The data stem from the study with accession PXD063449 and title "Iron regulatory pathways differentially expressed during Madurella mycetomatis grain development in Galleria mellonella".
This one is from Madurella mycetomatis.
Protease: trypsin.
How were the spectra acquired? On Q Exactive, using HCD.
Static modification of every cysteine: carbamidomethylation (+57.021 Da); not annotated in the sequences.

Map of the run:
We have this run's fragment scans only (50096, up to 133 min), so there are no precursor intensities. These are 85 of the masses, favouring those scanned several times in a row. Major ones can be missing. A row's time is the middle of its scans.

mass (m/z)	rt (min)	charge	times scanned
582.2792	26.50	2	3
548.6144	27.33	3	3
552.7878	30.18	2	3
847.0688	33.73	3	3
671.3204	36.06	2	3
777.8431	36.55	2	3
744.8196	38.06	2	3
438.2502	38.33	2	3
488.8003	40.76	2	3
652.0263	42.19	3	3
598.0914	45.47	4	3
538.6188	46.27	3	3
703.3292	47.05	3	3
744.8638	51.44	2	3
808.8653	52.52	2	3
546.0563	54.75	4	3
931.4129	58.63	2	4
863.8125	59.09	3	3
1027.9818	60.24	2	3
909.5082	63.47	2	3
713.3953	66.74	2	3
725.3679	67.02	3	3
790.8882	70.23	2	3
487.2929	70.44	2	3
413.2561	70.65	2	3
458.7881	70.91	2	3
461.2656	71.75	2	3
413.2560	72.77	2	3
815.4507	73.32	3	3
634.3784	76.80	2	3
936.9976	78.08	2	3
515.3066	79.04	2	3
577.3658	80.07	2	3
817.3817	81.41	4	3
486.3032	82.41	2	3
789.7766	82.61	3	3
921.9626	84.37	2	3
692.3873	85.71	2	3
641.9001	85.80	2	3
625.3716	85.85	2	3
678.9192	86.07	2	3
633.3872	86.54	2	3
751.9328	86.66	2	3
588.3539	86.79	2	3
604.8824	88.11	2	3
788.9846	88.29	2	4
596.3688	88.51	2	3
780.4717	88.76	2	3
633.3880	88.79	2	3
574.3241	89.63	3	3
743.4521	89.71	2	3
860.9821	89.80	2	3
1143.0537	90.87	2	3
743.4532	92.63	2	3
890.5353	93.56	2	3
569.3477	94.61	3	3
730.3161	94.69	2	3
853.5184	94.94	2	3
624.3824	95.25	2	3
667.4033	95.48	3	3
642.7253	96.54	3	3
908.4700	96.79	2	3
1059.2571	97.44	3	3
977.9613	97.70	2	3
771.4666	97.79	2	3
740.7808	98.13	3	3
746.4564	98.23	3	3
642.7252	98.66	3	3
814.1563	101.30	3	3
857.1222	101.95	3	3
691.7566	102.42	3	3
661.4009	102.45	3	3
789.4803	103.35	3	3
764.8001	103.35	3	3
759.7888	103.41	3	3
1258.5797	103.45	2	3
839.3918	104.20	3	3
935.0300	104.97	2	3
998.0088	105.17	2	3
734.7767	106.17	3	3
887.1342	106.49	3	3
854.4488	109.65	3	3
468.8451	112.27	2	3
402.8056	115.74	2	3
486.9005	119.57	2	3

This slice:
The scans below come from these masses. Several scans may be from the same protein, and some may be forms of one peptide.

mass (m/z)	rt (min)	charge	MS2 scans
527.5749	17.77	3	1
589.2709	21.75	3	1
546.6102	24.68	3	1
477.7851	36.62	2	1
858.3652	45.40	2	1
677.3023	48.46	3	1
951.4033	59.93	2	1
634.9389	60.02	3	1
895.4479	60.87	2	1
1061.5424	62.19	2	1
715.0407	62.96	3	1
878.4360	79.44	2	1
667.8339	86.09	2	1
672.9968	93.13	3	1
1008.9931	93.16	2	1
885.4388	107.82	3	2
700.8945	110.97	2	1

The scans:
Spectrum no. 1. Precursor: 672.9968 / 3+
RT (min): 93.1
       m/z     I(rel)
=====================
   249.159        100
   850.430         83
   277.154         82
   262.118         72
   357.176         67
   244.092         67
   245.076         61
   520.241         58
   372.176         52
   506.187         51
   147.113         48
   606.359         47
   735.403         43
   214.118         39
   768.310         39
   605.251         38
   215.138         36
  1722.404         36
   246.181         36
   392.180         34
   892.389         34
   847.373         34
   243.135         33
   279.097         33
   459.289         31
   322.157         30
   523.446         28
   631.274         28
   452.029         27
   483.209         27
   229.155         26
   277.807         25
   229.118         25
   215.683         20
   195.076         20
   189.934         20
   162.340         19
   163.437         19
Potential peptides:
1. YLDQIEELYDEFNVVK: near certain, 99%
Source protein: ATPase GET3 (MMYC01_203173, A0A175W2D2)
Ions assigned:
147.113 → y(1) +K
246.181 → y(2) +V
459.289 → y(4) +NV
606.359 → y(5) +F
735.403 → y(6) +E
850.430 → y(7) +D
277.154 → b(2) +YL
392.180 → b(3) +D
520.241 → b(4) +Q
229.155 → y(2)-NH3
249.159 → a(2)
357.176 → internal LDQ
372.176 → internal IEE
506.187 → internal DEFN

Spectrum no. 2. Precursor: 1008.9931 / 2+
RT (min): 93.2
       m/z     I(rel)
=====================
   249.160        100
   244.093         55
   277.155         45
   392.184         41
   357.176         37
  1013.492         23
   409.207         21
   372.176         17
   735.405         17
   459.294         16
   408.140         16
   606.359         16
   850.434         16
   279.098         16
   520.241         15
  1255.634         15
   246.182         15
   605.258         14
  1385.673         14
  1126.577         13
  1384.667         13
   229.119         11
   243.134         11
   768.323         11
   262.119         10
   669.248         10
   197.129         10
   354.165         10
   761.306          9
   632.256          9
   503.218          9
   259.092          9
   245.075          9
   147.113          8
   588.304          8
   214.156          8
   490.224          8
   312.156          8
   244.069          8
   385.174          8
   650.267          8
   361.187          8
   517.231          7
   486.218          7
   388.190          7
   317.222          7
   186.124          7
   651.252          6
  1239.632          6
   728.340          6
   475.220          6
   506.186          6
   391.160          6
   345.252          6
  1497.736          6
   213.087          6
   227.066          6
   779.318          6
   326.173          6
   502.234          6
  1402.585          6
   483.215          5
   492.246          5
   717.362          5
The same neutral mass as scan 1, in a different charge state and at about the same time. The peaks in common include that scan's b(3), b(4), y(1), y(2), y(4), y(5), y(6) and y(7).
Potential peptides:
1. YLDQIEELYDEFNVVK: near certain, 99%
Source protein: ATPase GET3 (MMYC01_203173, A0A175W2D2)
Ions assigned:
147.113 → y(1) +K
246.182 → y(2) +V
345.252 → y(3) +V
459.294 → y(4) +N
606.359 → y(5) +F
735.405 → y(6) +E
850.434 → y(7) +D
1013.492 → y(8) +Y
1126.577 → y(9) +L
1255.634 → y(10) +E
1384.667 → y(11) +E
1497.736 → y(12) +I
277.155 → b(2) +YL
392.184 → b(3) +D
520.241 → b(4) +Q
502.234 → b(4)-H2O
503.218 → b(4)-NH3
249.160 → a(2)
492.246 → a(4)
227.066 → internal DE-H2O
229.119 → internal LD
243.134 → internal IE
244.093 → internal DQ
245.075 → internal DE
259.092 → internal EE
262.119 → internal FN
279.098 → internal YD
354.165 → internal IEE-H2O
357.176 → internal LDQ
361.187 → internal FNV
372.176 → internal IEE
391.160 → internal EFN
408.140 → internal YDE
486.218 → internal DQIE
506.186 → internal DEFN
1385.673 → y(11) iso1

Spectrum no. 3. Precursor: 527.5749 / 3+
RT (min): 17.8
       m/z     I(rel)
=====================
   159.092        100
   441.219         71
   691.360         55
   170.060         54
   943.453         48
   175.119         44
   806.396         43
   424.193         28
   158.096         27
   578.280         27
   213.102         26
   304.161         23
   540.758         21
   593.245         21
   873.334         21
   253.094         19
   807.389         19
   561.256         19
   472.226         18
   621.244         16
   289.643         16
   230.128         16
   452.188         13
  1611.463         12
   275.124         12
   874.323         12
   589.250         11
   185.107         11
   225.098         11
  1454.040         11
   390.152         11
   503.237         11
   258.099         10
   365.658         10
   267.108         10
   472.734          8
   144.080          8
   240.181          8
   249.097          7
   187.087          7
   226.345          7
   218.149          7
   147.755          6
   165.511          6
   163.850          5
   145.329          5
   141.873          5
Potential peptides:
1. WAGADHHDLHHER: near certain, 99%
Source protein: Methylsterol monooxygenase (MMYC01_204814, A0A175W6F8)
Ions assigned:
175.119 → y(1) +R
304.161 → y(2) +E
441.219 → y(3) +H
578.280 → y(4) +H
289.643 → y(4)^2
691.360 → y(5) +L
806.396 → y(6) +D
943.453 → y(7) +H
472.226 → y(7)^2
540.758 → y(8)^2 +H
424.193 → y(3)-NH3
561.256 → y(4)-NH3
230.128 → a(2)
225.098 → internal DH-CO
249.097 → internal HE-H2O
253.094 → internal DH
267.108 → internal HE
275.124 → internal HH
390.152 → internal DHH
503.237 → internal HHDL
159.092 → imm. W

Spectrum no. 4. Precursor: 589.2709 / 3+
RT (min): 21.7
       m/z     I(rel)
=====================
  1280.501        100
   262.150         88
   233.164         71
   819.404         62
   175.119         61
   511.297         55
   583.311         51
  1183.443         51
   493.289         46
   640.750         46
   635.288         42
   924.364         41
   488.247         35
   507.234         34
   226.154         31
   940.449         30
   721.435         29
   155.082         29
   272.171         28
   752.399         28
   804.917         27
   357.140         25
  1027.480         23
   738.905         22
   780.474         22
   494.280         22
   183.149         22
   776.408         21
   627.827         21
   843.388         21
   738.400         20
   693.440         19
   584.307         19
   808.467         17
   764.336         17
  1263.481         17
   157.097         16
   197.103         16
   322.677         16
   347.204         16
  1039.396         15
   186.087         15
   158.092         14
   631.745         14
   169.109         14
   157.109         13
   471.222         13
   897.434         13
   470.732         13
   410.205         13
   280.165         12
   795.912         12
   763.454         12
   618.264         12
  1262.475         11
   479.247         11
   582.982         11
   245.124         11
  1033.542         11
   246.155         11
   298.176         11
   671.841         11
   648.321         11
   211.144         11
Potential peptides:
1. LFPKPGSDCEQCTAR: near certain, 99%
Source protein: ATPase GET3 (MMYC01_203173, A0A175W2D2)
Ions assigned:
175.119 → y(1) +R
246.155 → y(2) +A
347.204 → y(3) +T
507.234 → y(4) +C
635.288 → y(5) +Q
764.336 → y(6) +E
924.364 → y(7) +C
1039.396 → y(8) +D
1183.443 → y(10) +GS
1280.501 → y(11) +P
640.750 → y(11)^2
157.109 → y(1)-H2O
158.092 → y(1)-NH3
618.264 → y(5)-NH3
1262.475 → y(11)-H2O
1263.481 → y(11)-NH3
631.745 → y(11)-H2O^2
233.164 → a(2)
357.140 → internal PGSD

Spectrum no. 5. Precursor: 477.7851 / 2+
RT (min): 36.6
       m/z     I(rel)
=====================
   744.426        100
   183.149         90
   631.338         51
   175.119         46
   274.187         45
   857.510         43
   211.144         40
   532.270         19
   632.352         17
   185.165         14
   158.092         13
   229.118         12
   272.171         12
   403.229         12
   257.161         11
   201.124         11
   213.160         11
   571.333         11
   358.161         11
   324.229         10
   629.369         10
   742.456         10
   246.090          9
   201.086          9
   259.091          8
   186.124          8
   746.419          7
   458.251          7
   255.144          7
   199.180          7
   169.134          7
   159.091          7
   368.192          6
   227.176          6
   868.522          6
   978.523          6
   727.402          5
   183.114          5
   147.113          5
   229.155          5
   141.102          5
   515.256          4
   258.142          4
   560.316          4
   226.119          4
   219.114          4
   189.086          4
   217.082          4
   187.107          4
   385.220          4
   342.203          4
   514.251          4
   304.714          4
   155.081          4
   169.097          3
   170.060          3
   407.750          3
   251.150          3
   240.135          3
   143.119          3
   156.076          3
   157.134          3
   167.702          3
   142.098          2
Potential peptides:
1. PLLVEEVR: near certain, 99%
Source protein: ATPase GET3 (MMYC01_203173, A0A175W2D2)
Ions assigned:
175.119 → y(1) +R
274.187 → y(2) +V
403.229 → y(3) +E
532.270 → y(4) +E
631.338 → y(5) +V
744.426 → y(6) +L
857.510 → y(7) +L
211.144 → b(2) +PL
324.229 → b(3) +L
158.092 → y(1)-NH3
257.161 → y(2)-NH3
385.220 → y(3)-H2O
727.402 → y(6)-NH3
183.149 → a(2)
185.165 → internal LV-CO
199.180 → internal LL-CO
201.124 → internal VE-CO
213.160 → internal LV
227.176 → internal LL
229.118 → internal VE
259.091 → internal EE
342.203 → internal LVE
358.161 → internal VEE

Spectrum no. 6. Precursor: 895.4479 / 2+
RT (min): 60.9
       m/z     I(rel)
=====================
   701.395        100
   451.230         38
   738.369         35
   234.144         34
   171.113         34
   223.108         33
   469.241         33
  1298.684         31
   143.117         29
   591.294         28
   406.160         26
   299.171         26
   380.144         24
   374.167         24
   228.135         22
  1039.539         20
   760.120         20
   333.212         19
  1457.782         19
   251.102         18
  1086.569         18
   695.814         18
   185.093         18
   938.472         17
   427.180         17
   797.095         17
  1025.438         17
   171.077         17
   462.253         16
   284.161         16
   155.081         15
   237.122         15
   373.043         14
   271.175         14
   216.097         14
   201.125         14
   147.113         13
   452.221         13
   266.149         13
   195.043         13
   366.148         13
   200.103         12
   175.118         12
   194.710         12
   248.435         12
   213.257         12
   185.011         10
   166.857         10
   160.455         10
Potential peptides:
1. GLGSTATYTTVFEEVSK: near certain, 99%
Source protein: Methylsterol monooxygenase (MMYC01_204814, A0A175W6F8)
Ions assigned:
147.113 → y(1) +K
234.144 → y(2) +S
333.212 → y(3) +V
462.253 → y(4) +E
591.294 → y(5) +E
738.369 → y(6) +F
938.472 → y(8) +TV
1039.539 → y(9) +T
171.113 → b(2) +GL
228.135 → b(3) +G
469.241 → b(6)-H2O
143.117 → a(2)
406.160 → internal FEE

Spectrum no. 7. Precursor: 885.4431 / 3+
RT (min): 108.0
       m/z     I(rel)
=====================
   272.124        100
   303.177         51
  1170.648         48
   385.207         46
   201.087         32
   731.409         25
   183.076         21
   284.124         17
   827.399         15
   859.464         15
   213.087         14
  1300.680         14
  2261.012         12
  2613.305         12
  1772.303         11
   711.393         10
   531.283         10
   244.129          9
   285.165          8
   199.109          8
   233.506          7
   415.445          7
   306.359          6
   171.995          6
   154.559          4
Potential peptides:
1. [Acetyl]-SAALINVDDPDAMEPTLQSILDQR: very likely, 90%
Source protein: ATPase GET3 (MMYC01_203173, A0A175W2D2)
Ions assigned:
303.177 → y(2) +QR
531.283 → y(4) +LD
731.409 → y(6) +SI
859.464 → y(7) +Q
1170.648 → y(10) +PTL
201.087 → b(2) +[Acetyl]-SA
272.124 → b(3) +A
385.207 → b(4) +L
711.393 → b(7) +INV
285.165 → y(2)-H2O
183.076 → b(2)-H2O
244.129 → a(3)
199.109 → internal PT
213.087 → internal DP
284.124 → internal PDA

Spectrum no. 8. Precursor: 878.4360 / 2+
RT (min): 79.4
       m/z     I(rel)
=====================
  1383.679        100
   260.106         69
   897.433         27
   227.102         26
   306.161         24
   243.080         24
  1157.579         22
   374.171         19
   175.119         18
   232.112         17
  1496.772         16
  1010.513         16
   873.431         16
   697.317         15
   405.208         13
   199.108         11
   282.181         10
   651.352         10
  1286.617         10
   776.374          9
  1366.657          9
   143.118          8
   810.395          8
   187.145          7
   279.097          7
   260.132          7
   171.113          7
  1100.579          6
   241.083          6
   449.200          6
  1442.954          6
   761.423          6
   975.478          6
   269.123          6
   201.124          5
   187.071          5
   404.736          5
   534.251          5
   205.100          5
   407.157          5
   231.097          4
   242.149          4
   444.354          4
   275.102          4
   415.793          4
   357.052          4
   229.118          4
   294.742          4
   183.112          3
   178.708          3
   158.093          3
Potential peptides:
1. VCIPEFLSLYETER: near certain, 99%
Source protein: ATPase GET3 (MMYC01_203173, A0A175W2D2)
Ions assigned:
175.119 → y(1) +R
405.208 → y(3) +TE
534.251 → y(4) +E
697.317 → y(5) +Y
810.395 → y(6) +L
897.433 → y(7) +S
1010.513 → y(8) +L
1157.579 → y(9) +F
1286.617 → y(10) +E
1383.679 → y(11) +P
1496.772 → y(12) +I
260.106 → b(2) +VC
158.093 → y(1)-NH3
1366.657 → y(11)-NH3
232.112 → a(2)
183.112 → internal LS-H2O
199.108 → internal PE-CO
201.124 → internal LS
227.102 → internal PE
231.097 → internal ET
374.171 → internal PEF

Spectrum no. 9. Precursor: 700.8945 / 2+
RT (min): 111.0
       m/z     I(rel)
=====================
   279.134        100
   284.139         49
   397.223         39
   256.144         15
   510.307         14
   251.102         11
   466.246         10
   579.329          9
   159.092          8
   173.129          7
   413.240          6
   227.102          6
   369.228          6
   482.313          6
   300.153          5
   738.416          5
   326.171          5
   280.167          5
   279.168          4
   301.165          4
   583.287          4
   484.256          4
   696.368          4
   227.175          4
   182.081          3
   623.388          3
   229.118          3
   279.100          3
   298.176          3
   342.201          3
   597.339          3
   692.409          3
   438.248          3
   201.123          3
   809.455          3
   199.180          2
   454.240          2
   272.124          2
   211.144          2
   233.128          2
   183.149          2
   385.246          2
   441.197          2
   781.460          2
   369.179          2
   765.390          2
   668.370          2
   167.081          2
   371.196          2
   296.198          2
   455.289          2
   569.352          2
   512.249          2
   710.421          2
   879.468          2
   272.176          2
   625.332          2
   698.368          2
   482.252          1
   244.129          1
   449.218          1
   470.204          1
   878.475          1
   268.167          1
Potential peptides:
1. SLPWIIIDAIPY: near certain, 99%
Source protein: Methylsterol monooxygenase (MMYC01_204814, A0A175W6F8)
Ions assigned:
182.081 → y(1) +Y
279.134 → y(2) +P
201.123 → b(2) +SL
298.176 → b(3) +P
484.256 → b(4) +W
597.339 → b(5) +I
710.421 → b(6) +I
280.167 → b(3)-H2O
466.246 → b(4)-H2O
579.329 → b(5)-H2O
692.409 → b(6)-H2O
173.129 → a(2)
300.153 → internal IDA
342.201 → internal IID
397.223 → internal LPW
413.240 → internal IIDA
455.289 → internal IIID
510.307 → internal LPWI
623.388 → internal PWIII
738.416 → internal PWIIID
159.092 → imm. W

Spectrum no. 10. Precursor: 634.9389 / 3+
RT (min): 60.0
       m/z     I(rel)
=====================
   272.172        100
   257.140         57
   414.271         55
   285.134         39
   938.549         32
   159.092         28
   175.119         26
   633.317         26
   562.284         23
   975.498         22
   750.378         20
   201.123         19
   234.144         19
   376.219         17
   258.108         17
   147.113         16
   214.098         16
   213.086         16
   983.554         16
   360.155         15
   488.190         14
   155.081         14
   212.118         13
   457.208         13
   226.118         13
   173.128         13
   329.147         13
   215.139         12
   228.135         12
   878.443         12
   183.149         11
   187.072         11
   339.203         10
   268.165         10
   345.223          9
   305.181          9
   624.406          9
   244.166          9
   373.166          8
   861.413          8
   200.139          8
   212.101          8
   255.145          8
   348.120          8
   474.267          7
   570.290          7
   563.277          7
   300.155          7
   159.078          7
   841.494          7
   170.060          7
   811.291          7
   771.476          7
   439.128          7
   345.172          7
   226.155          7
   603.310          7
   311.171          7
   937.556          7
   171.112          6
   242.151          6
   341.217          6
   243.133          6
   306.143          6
Potential peptides:
1. WWDYCLDTEAGEAASK as its M+1 isotope: near certain, 99%
Source protein: Methylsterol monooxygenase (MMYC01_204814, A0A175W6F8)
Ions assigned:
147.113 → y(1) +K
234.144 → y(2) +S
305.181 → y(3) +A
376.219 → y(4) +A
562.284 → y(6) +GE
633.317 → y(7) +A
373.166 → b(2) +WW
488.190 → b(3) +D
811.291 → b(5) +YC
345.172 → a(2)
159.092 → imm. W

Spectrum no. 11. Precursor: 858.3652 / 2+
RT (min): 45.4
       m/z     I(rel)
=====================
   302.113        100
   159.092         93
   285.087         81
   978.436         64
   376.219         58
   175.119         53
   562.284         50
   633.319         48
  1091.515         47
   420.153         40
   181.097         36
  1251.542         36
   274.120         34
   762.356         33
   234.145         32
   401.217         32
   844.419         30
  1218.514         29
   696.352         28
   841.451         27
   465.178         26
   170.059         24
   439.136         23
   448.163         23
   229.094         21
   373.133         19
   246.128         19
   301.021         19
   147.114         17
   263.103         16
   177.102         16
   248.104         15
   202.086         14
Potential peptides:
1. WDYCLDTEAGEAASK: near certain, 99%
Source protein: Methylsterol monooxygenase (MMYC01_204814, A0A175W6F8)
Ions assigned:
147.114 → y(1) +K
234.145 → y(2) +S
376.219 → y(4) +AA
562.284 → y(6) +GE
633.319 → y(7) +A
762.356 → y(8) +E
978.436 → y(10) +DT
1091.515 → y(11) +L
1251.542 → y(12) +C
302.113 → b(2) +WD
465.178 → b(3) +Y
274.120 → a(2)
159.092 → imm. W

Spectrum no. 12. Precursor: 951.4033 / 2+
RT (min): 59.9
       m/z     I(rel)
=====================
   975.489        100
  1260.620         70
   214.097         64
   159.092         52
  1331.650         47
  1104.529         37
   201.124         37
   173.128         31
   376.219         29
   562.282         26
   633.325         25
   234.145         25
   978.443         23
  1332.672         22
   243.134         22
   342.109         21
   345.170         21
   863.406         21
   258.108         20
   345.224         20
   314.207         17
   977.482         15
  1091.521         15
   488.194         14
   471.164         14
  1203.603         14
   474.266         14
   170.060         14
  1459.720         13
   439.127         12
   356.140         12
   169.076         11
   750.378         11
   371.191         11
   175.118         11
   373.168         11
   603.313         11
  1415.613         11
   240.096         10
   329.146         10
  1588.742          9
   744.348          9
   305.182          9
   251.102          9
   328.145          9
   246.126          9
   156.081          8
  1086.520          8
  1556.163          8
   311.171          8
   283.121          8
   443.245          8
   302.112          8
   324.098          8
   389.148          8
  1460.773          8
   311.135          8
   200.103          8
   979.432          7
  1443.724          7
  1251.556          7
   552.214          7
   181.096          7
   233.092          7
Compared with scan 11, this peptide measures about 186.08 Da heavier. Recurring here: scan 11's y(2), y(4), y(6), y(7), y(10), y(11) and y(12). Shifted by that mass: that scan's b(2) to 488.194 (b(3) here).
Potential peptides:
1. WWDYCLDTEAGEAASK: near certain, 99%
Source protein: Methylsterol monooxygenase (MMYC01_204814, A0A175W6F8)
Ions assigned:
234.145 → y(2) +SK
305.182 → y(3) +A
376.219 → y(4) +A
562.282 → y(6) +GE
633.325 → y(7) +A
863.406 → y(9) +TE
978.443 → y(10) +D
1091.521 → y(11) +L
1251.556 → y(12) +C
373.168 → b(2) +WW
488.194 → b(3) +D
744.348 → y(8)-H2O
345.170 → a(2)
240.096 → internal EAG-H2O
258.108 → internal EAG
329.146 → internal AGEA
389.148 → internal CLD
439.127 → internal DYC
552.214 → internal DYCL
159.092 → imm. W

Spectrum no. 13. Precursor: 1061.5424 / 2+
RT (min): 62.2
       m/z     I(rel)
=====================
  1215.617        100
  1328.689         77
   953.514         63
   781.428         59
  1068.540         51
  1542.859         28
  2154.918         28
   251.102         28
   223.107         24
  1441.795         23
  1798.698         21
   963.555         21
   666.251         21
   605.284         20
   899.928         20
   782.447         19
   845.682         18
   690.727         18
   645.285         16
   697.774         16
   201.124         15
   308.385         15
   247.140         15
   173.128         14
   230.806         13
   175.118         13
Potential peptides:
1. SLSYETIIFDTAPTGHTLR: very likely, 90%
Source protein: ATPase GET3 (MMYC01_203173, A0A175W2D2)
Ions assigned:
175.118 → y(1) +R
781.428 → y(7)
953.514 → y(9) +TA
1068.540 → y(10) +D
1215.617 → y(11) +F
1328.689 → y(12) +I
1441.795 → y(13) +I
201.124 → b(2) +SL
173.128 → a(2)
223.107 → internal SY-CO
251.102 → internal SY

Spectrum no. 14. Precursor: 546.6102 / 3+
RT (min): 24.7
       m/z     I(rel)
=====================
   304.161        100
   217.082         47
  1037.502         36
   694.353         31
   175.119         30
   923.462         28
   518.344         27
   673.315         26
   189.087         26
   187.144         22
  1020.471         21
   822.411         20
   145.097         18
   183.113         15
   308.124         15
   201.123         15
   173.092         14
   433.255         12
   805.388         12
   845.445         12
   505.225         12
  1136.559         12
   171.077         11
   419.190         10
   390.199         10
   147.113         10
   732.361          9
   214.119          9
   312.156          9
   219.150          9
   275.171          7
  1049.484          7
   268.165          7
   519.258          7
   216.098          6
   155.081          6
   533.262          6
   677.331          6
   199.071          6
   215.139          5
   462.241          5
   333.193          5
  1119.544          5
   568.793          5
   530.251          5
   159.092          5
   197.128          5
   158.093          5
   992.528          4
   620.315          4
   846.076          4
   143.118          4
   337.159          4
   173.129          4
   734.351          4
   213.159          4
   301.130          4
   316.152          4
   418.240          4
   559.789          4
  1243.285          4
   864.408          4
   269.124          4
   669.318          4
Potential peptides:
1. ATISEVNTQFKDER: near certain, 99%
Source protein: ATPase GET3 (MMYC01_203173, A0A175W2D2)
Ions assigned:
175.119 → y(1) +R
304.161 → y(2) +E
419.190 → y(3) +D
694.353 → y(5) +FK
822.411 → y(6) +Q
923.462 → y(7) +T
1037.502 → y(8) +N
519.258 → y(8)^2
1136.559 → y(9) +V
568.793 → y(9)^2
173.092 → b(2) +AT
732.361 → b(13)^2
158.093 → y(1)-NH3
677.331 → y(5)-NH3
805.388 → y(6)-NH3
1020.471 → y(8)-NH3
1119.544 → y(9)-NH3
559.789 → y(9)-H2O^2
155.081 → b(2)-H2O
268.165 → b(3)-H2O
145.097 → a(2)
173.129 → internal IS-CO
183.113 → internal IS-H2O
187.144 → internal TI-CO
189.087 → internal SE-CO
197.128 → internal TI-H2O
199.071 → internal SE-H2O
201.123 → internal IS
214.119 → internal VN
215.139 → internal TI
216.098 → internal NT
217.082 → internal SE
316.152 → internal SEV

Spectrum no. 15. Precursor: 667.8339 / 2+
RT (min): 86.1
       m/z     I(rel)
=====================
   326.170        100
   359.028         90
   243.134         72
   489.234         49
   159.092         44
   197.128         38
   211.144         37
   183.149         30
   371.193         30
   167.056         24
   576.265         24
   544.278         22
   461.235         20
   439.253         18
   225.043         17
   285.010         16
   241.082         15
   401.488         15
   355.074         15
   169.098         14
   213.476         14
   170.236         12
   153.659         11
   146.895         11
Potential peptides: no peptide assigned

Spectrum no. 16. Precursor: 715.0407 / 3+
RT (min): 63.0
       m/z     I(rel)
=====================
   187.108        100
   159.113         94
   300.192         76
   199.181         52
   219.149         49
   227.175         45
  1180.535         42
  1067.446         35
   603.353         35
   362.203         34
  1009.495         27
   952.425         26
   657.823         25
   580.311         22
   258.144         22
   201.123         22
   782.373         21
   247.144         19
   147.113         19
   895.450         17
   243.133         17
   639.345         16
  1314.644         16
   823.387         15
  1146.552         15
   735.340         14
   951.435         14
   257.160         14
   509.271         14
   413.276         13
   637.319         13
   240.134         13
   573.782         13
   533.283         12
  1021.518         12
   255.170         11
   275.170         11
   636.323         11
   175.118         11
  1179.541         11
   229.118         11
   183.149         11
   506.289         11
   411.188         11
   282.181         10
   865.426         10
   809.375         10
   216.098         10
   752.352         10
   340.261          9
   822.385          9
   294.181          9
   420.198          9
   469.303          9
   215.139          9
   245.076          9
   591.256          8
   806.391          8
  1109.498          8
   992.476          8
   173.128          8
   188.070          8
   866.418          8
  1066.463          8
Potential peptides:
1. SVLLISTDPAHNLSDAFSQK: near certain, 99%
Source protein: ATPase GET3 (MMYC01_203173, A0A175W2D2)
Ions assigned:
147.113 → y(1) +K
275.170 → y(2) +Q
362.203 → y(3) +S
509.271 → y(4) +F
580.311 → y(5) +A
782.373 → y(7) +SD
895.450 → y(8) +L
1009.495 → y(9) +N
1146.552 → y(10) +H
573.782 → y(10)^2
1314.644 → y(12) +PA
657.823 → y(12)^2
809.375 → y(15)^2 +STD
187.108 → b(2) +SV
300.192 → b(3) +L
413.276 → b(4) +L
257.160 → y(2)-H2O
258.144 → y(2)-NH3
992.476 → y(9)-NH3
282.181 → b(3)-H2O
159.113 → a(2)
173.128 → internal IS-CO
199.181 → internal LL-CO
201.123 → internal IS
216.098 → internal SQ
227.175 → internal LL
340.261 → internal LLI
420.198 → internal PAHN
533.283 → internal PAHNL

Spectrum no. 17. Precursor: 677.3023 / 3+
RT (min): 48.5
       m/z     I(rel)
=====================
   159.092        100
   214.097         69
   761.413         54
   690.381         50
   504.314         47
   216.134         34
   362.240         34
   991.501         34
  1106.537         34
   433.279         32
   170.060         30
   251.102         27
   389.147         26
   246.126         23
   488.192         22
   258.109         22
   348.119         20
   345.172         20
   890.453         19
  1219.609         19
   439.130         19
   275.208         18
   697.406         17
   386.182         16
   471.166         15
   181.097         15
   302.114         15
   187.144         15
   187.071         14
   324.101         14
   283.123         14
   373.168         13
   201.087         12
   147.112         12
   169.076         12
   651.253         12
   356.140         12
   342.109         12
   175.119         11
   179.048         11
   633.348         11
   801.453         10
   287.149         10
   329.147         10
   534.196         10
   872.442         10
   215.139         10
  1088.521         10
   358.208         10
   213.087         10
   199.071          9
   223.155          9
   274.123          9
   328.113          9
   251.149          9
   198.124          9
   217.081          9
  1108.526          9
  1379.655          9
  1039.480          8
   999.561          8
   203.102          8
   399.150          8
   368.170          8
Relative to scan 12, the neutral mass is about 128.09 Da heavier. The peaks in common include scan 12's b(2) and b(3). Shifted by that mass: that scan's y(2) to 362.240 (y(3) here), y(3) to 433.279 (y(4) here), y(4) to 504.314 (y(5) here), y(6) to 690.381 (y(7) here), y(7) to 761.413 (y(8) here).
Potential peptides:
1. WWDYCLDTEAGEAASKK: near certain, 99%
Source protein: Methylsterol monooxygenase (MMYC01_204814, A0A175W6F8)
Ions assigned:
147.112 → y(1) +K
275.208 → y(2) +K
362.240 → y(3) +S
433.279 → y(4) +A
504.314 → y(5) +A
633.348 → y(6) +E
690.381 → y(7) +G
761.413 → y(8) +A
890.453 → y(9) +E
991.501 → y(10) +T
1106.537 → y(11) +D
1219.609 → y(12) +L
1379.655 → y(13) +C
373.168 → b(2) +WW
488.192 → b(3) +D
651.253 → b(4) +Y
872.442 → y(9)-H2O
1088.521 → y(11)-H2O
345.172 → a(2)
187.071 → internal GE
198.124 → internal SK-H2O
199.071 → internal DT-H2O
201.087 → internal EA
216.134 → internal SK
217.081 → internal DT
246.126 → internal CL-CO
258.109 → internal EAG
274.123 → internal CL
302.114 → internal WD
324.101 → internal YC
329.147 → internal AGEA
358.208 → internal AASK
389.147 → internal CLD
439.130 → internal DYC
159.092 → imm. W

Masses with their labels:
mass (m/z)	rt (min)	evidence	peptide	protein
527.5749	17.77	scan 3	WAGADHHDLHHER	Methylsterol monooxygenase (A0A175W6F8)
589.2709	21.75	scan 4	LFPKPGSDCEQCTAR	ATPase GET3 (A0A175W2D2)
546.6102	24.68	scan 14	ATISEVNTQFKDER	ATPase GET3 (A0A175W2D2)
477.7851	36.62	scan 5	PLLVEEVR	ATPase GET3 (A0A175W2D2)
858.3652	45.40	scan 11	WDYCLDTEAGEAASK	Methylsterol monooxygenase (A0A175W6F8)
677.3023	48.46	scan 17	WWDYCLDTEAGEAASKK	Methylsterol monooxygenase (A0A175W6F8)
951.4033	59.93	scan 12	WWDYCLDTEAGEAASK	Methylsterol monooxygenase (A0A175W6F8)
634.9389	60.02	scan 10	WWDYCLDTEAGEAASK as its M+1 isotope	Methylsterol monooxygenase (A0A175W6F8)
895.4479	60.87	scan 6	GLGSTATYTTVFEEVSK	Methylsterol monooxygenase (A0A175W6F8)
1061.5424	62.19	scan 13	SLSYETIIFDTAPTGHTLR	ATPase GET3 (A0A175W2D2)
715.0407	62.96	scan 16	SVLLISTDPAHNLSDAFSQK	ATPase GET3 (A0A175W2D2)
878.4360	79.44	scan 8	VCIPEFLSLYETER	ATPase GET3 (A0A175W2D2)
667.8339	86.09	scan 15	no label	-
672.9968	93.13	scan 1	YLDQIEELYDEFNVVK	ATPase GET3 (A0A175W2D2)
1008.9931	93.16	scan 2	YLDQIEELYDEFNVVK	ATPase GET3 (A0A175W2D2)
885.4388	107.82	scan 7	[Acetyl]-SAALINVDDPDAMEPTLQSILDQR	ATPase GET3 (A0A175W2D2)
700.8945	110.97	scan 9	SLPWIIIDAIPY	Methylsterol monooxygenase (A0A175W6F8)

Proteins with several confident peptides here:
- Scans 1, 2, 4, 5, 7, 8, 13, 14 and 16: 8 peptides of ATPase GET3 (MMYC01_203173, A0A175W2D2). These scans cover residues 2-25, 57-76, 149-167, 221-234, 241-254, 275-289, 296-311 and 313-320 of its 340 residues.
- Scans 3, 6, 9, 10, 11, 12 and 17: 6 peptides of Methylsterol monooxygenase (MMYC01_204814, A0A175W6F8). These scans cover residues 12-28, 70-81, 252-264 and 275-291 of its 306 residues.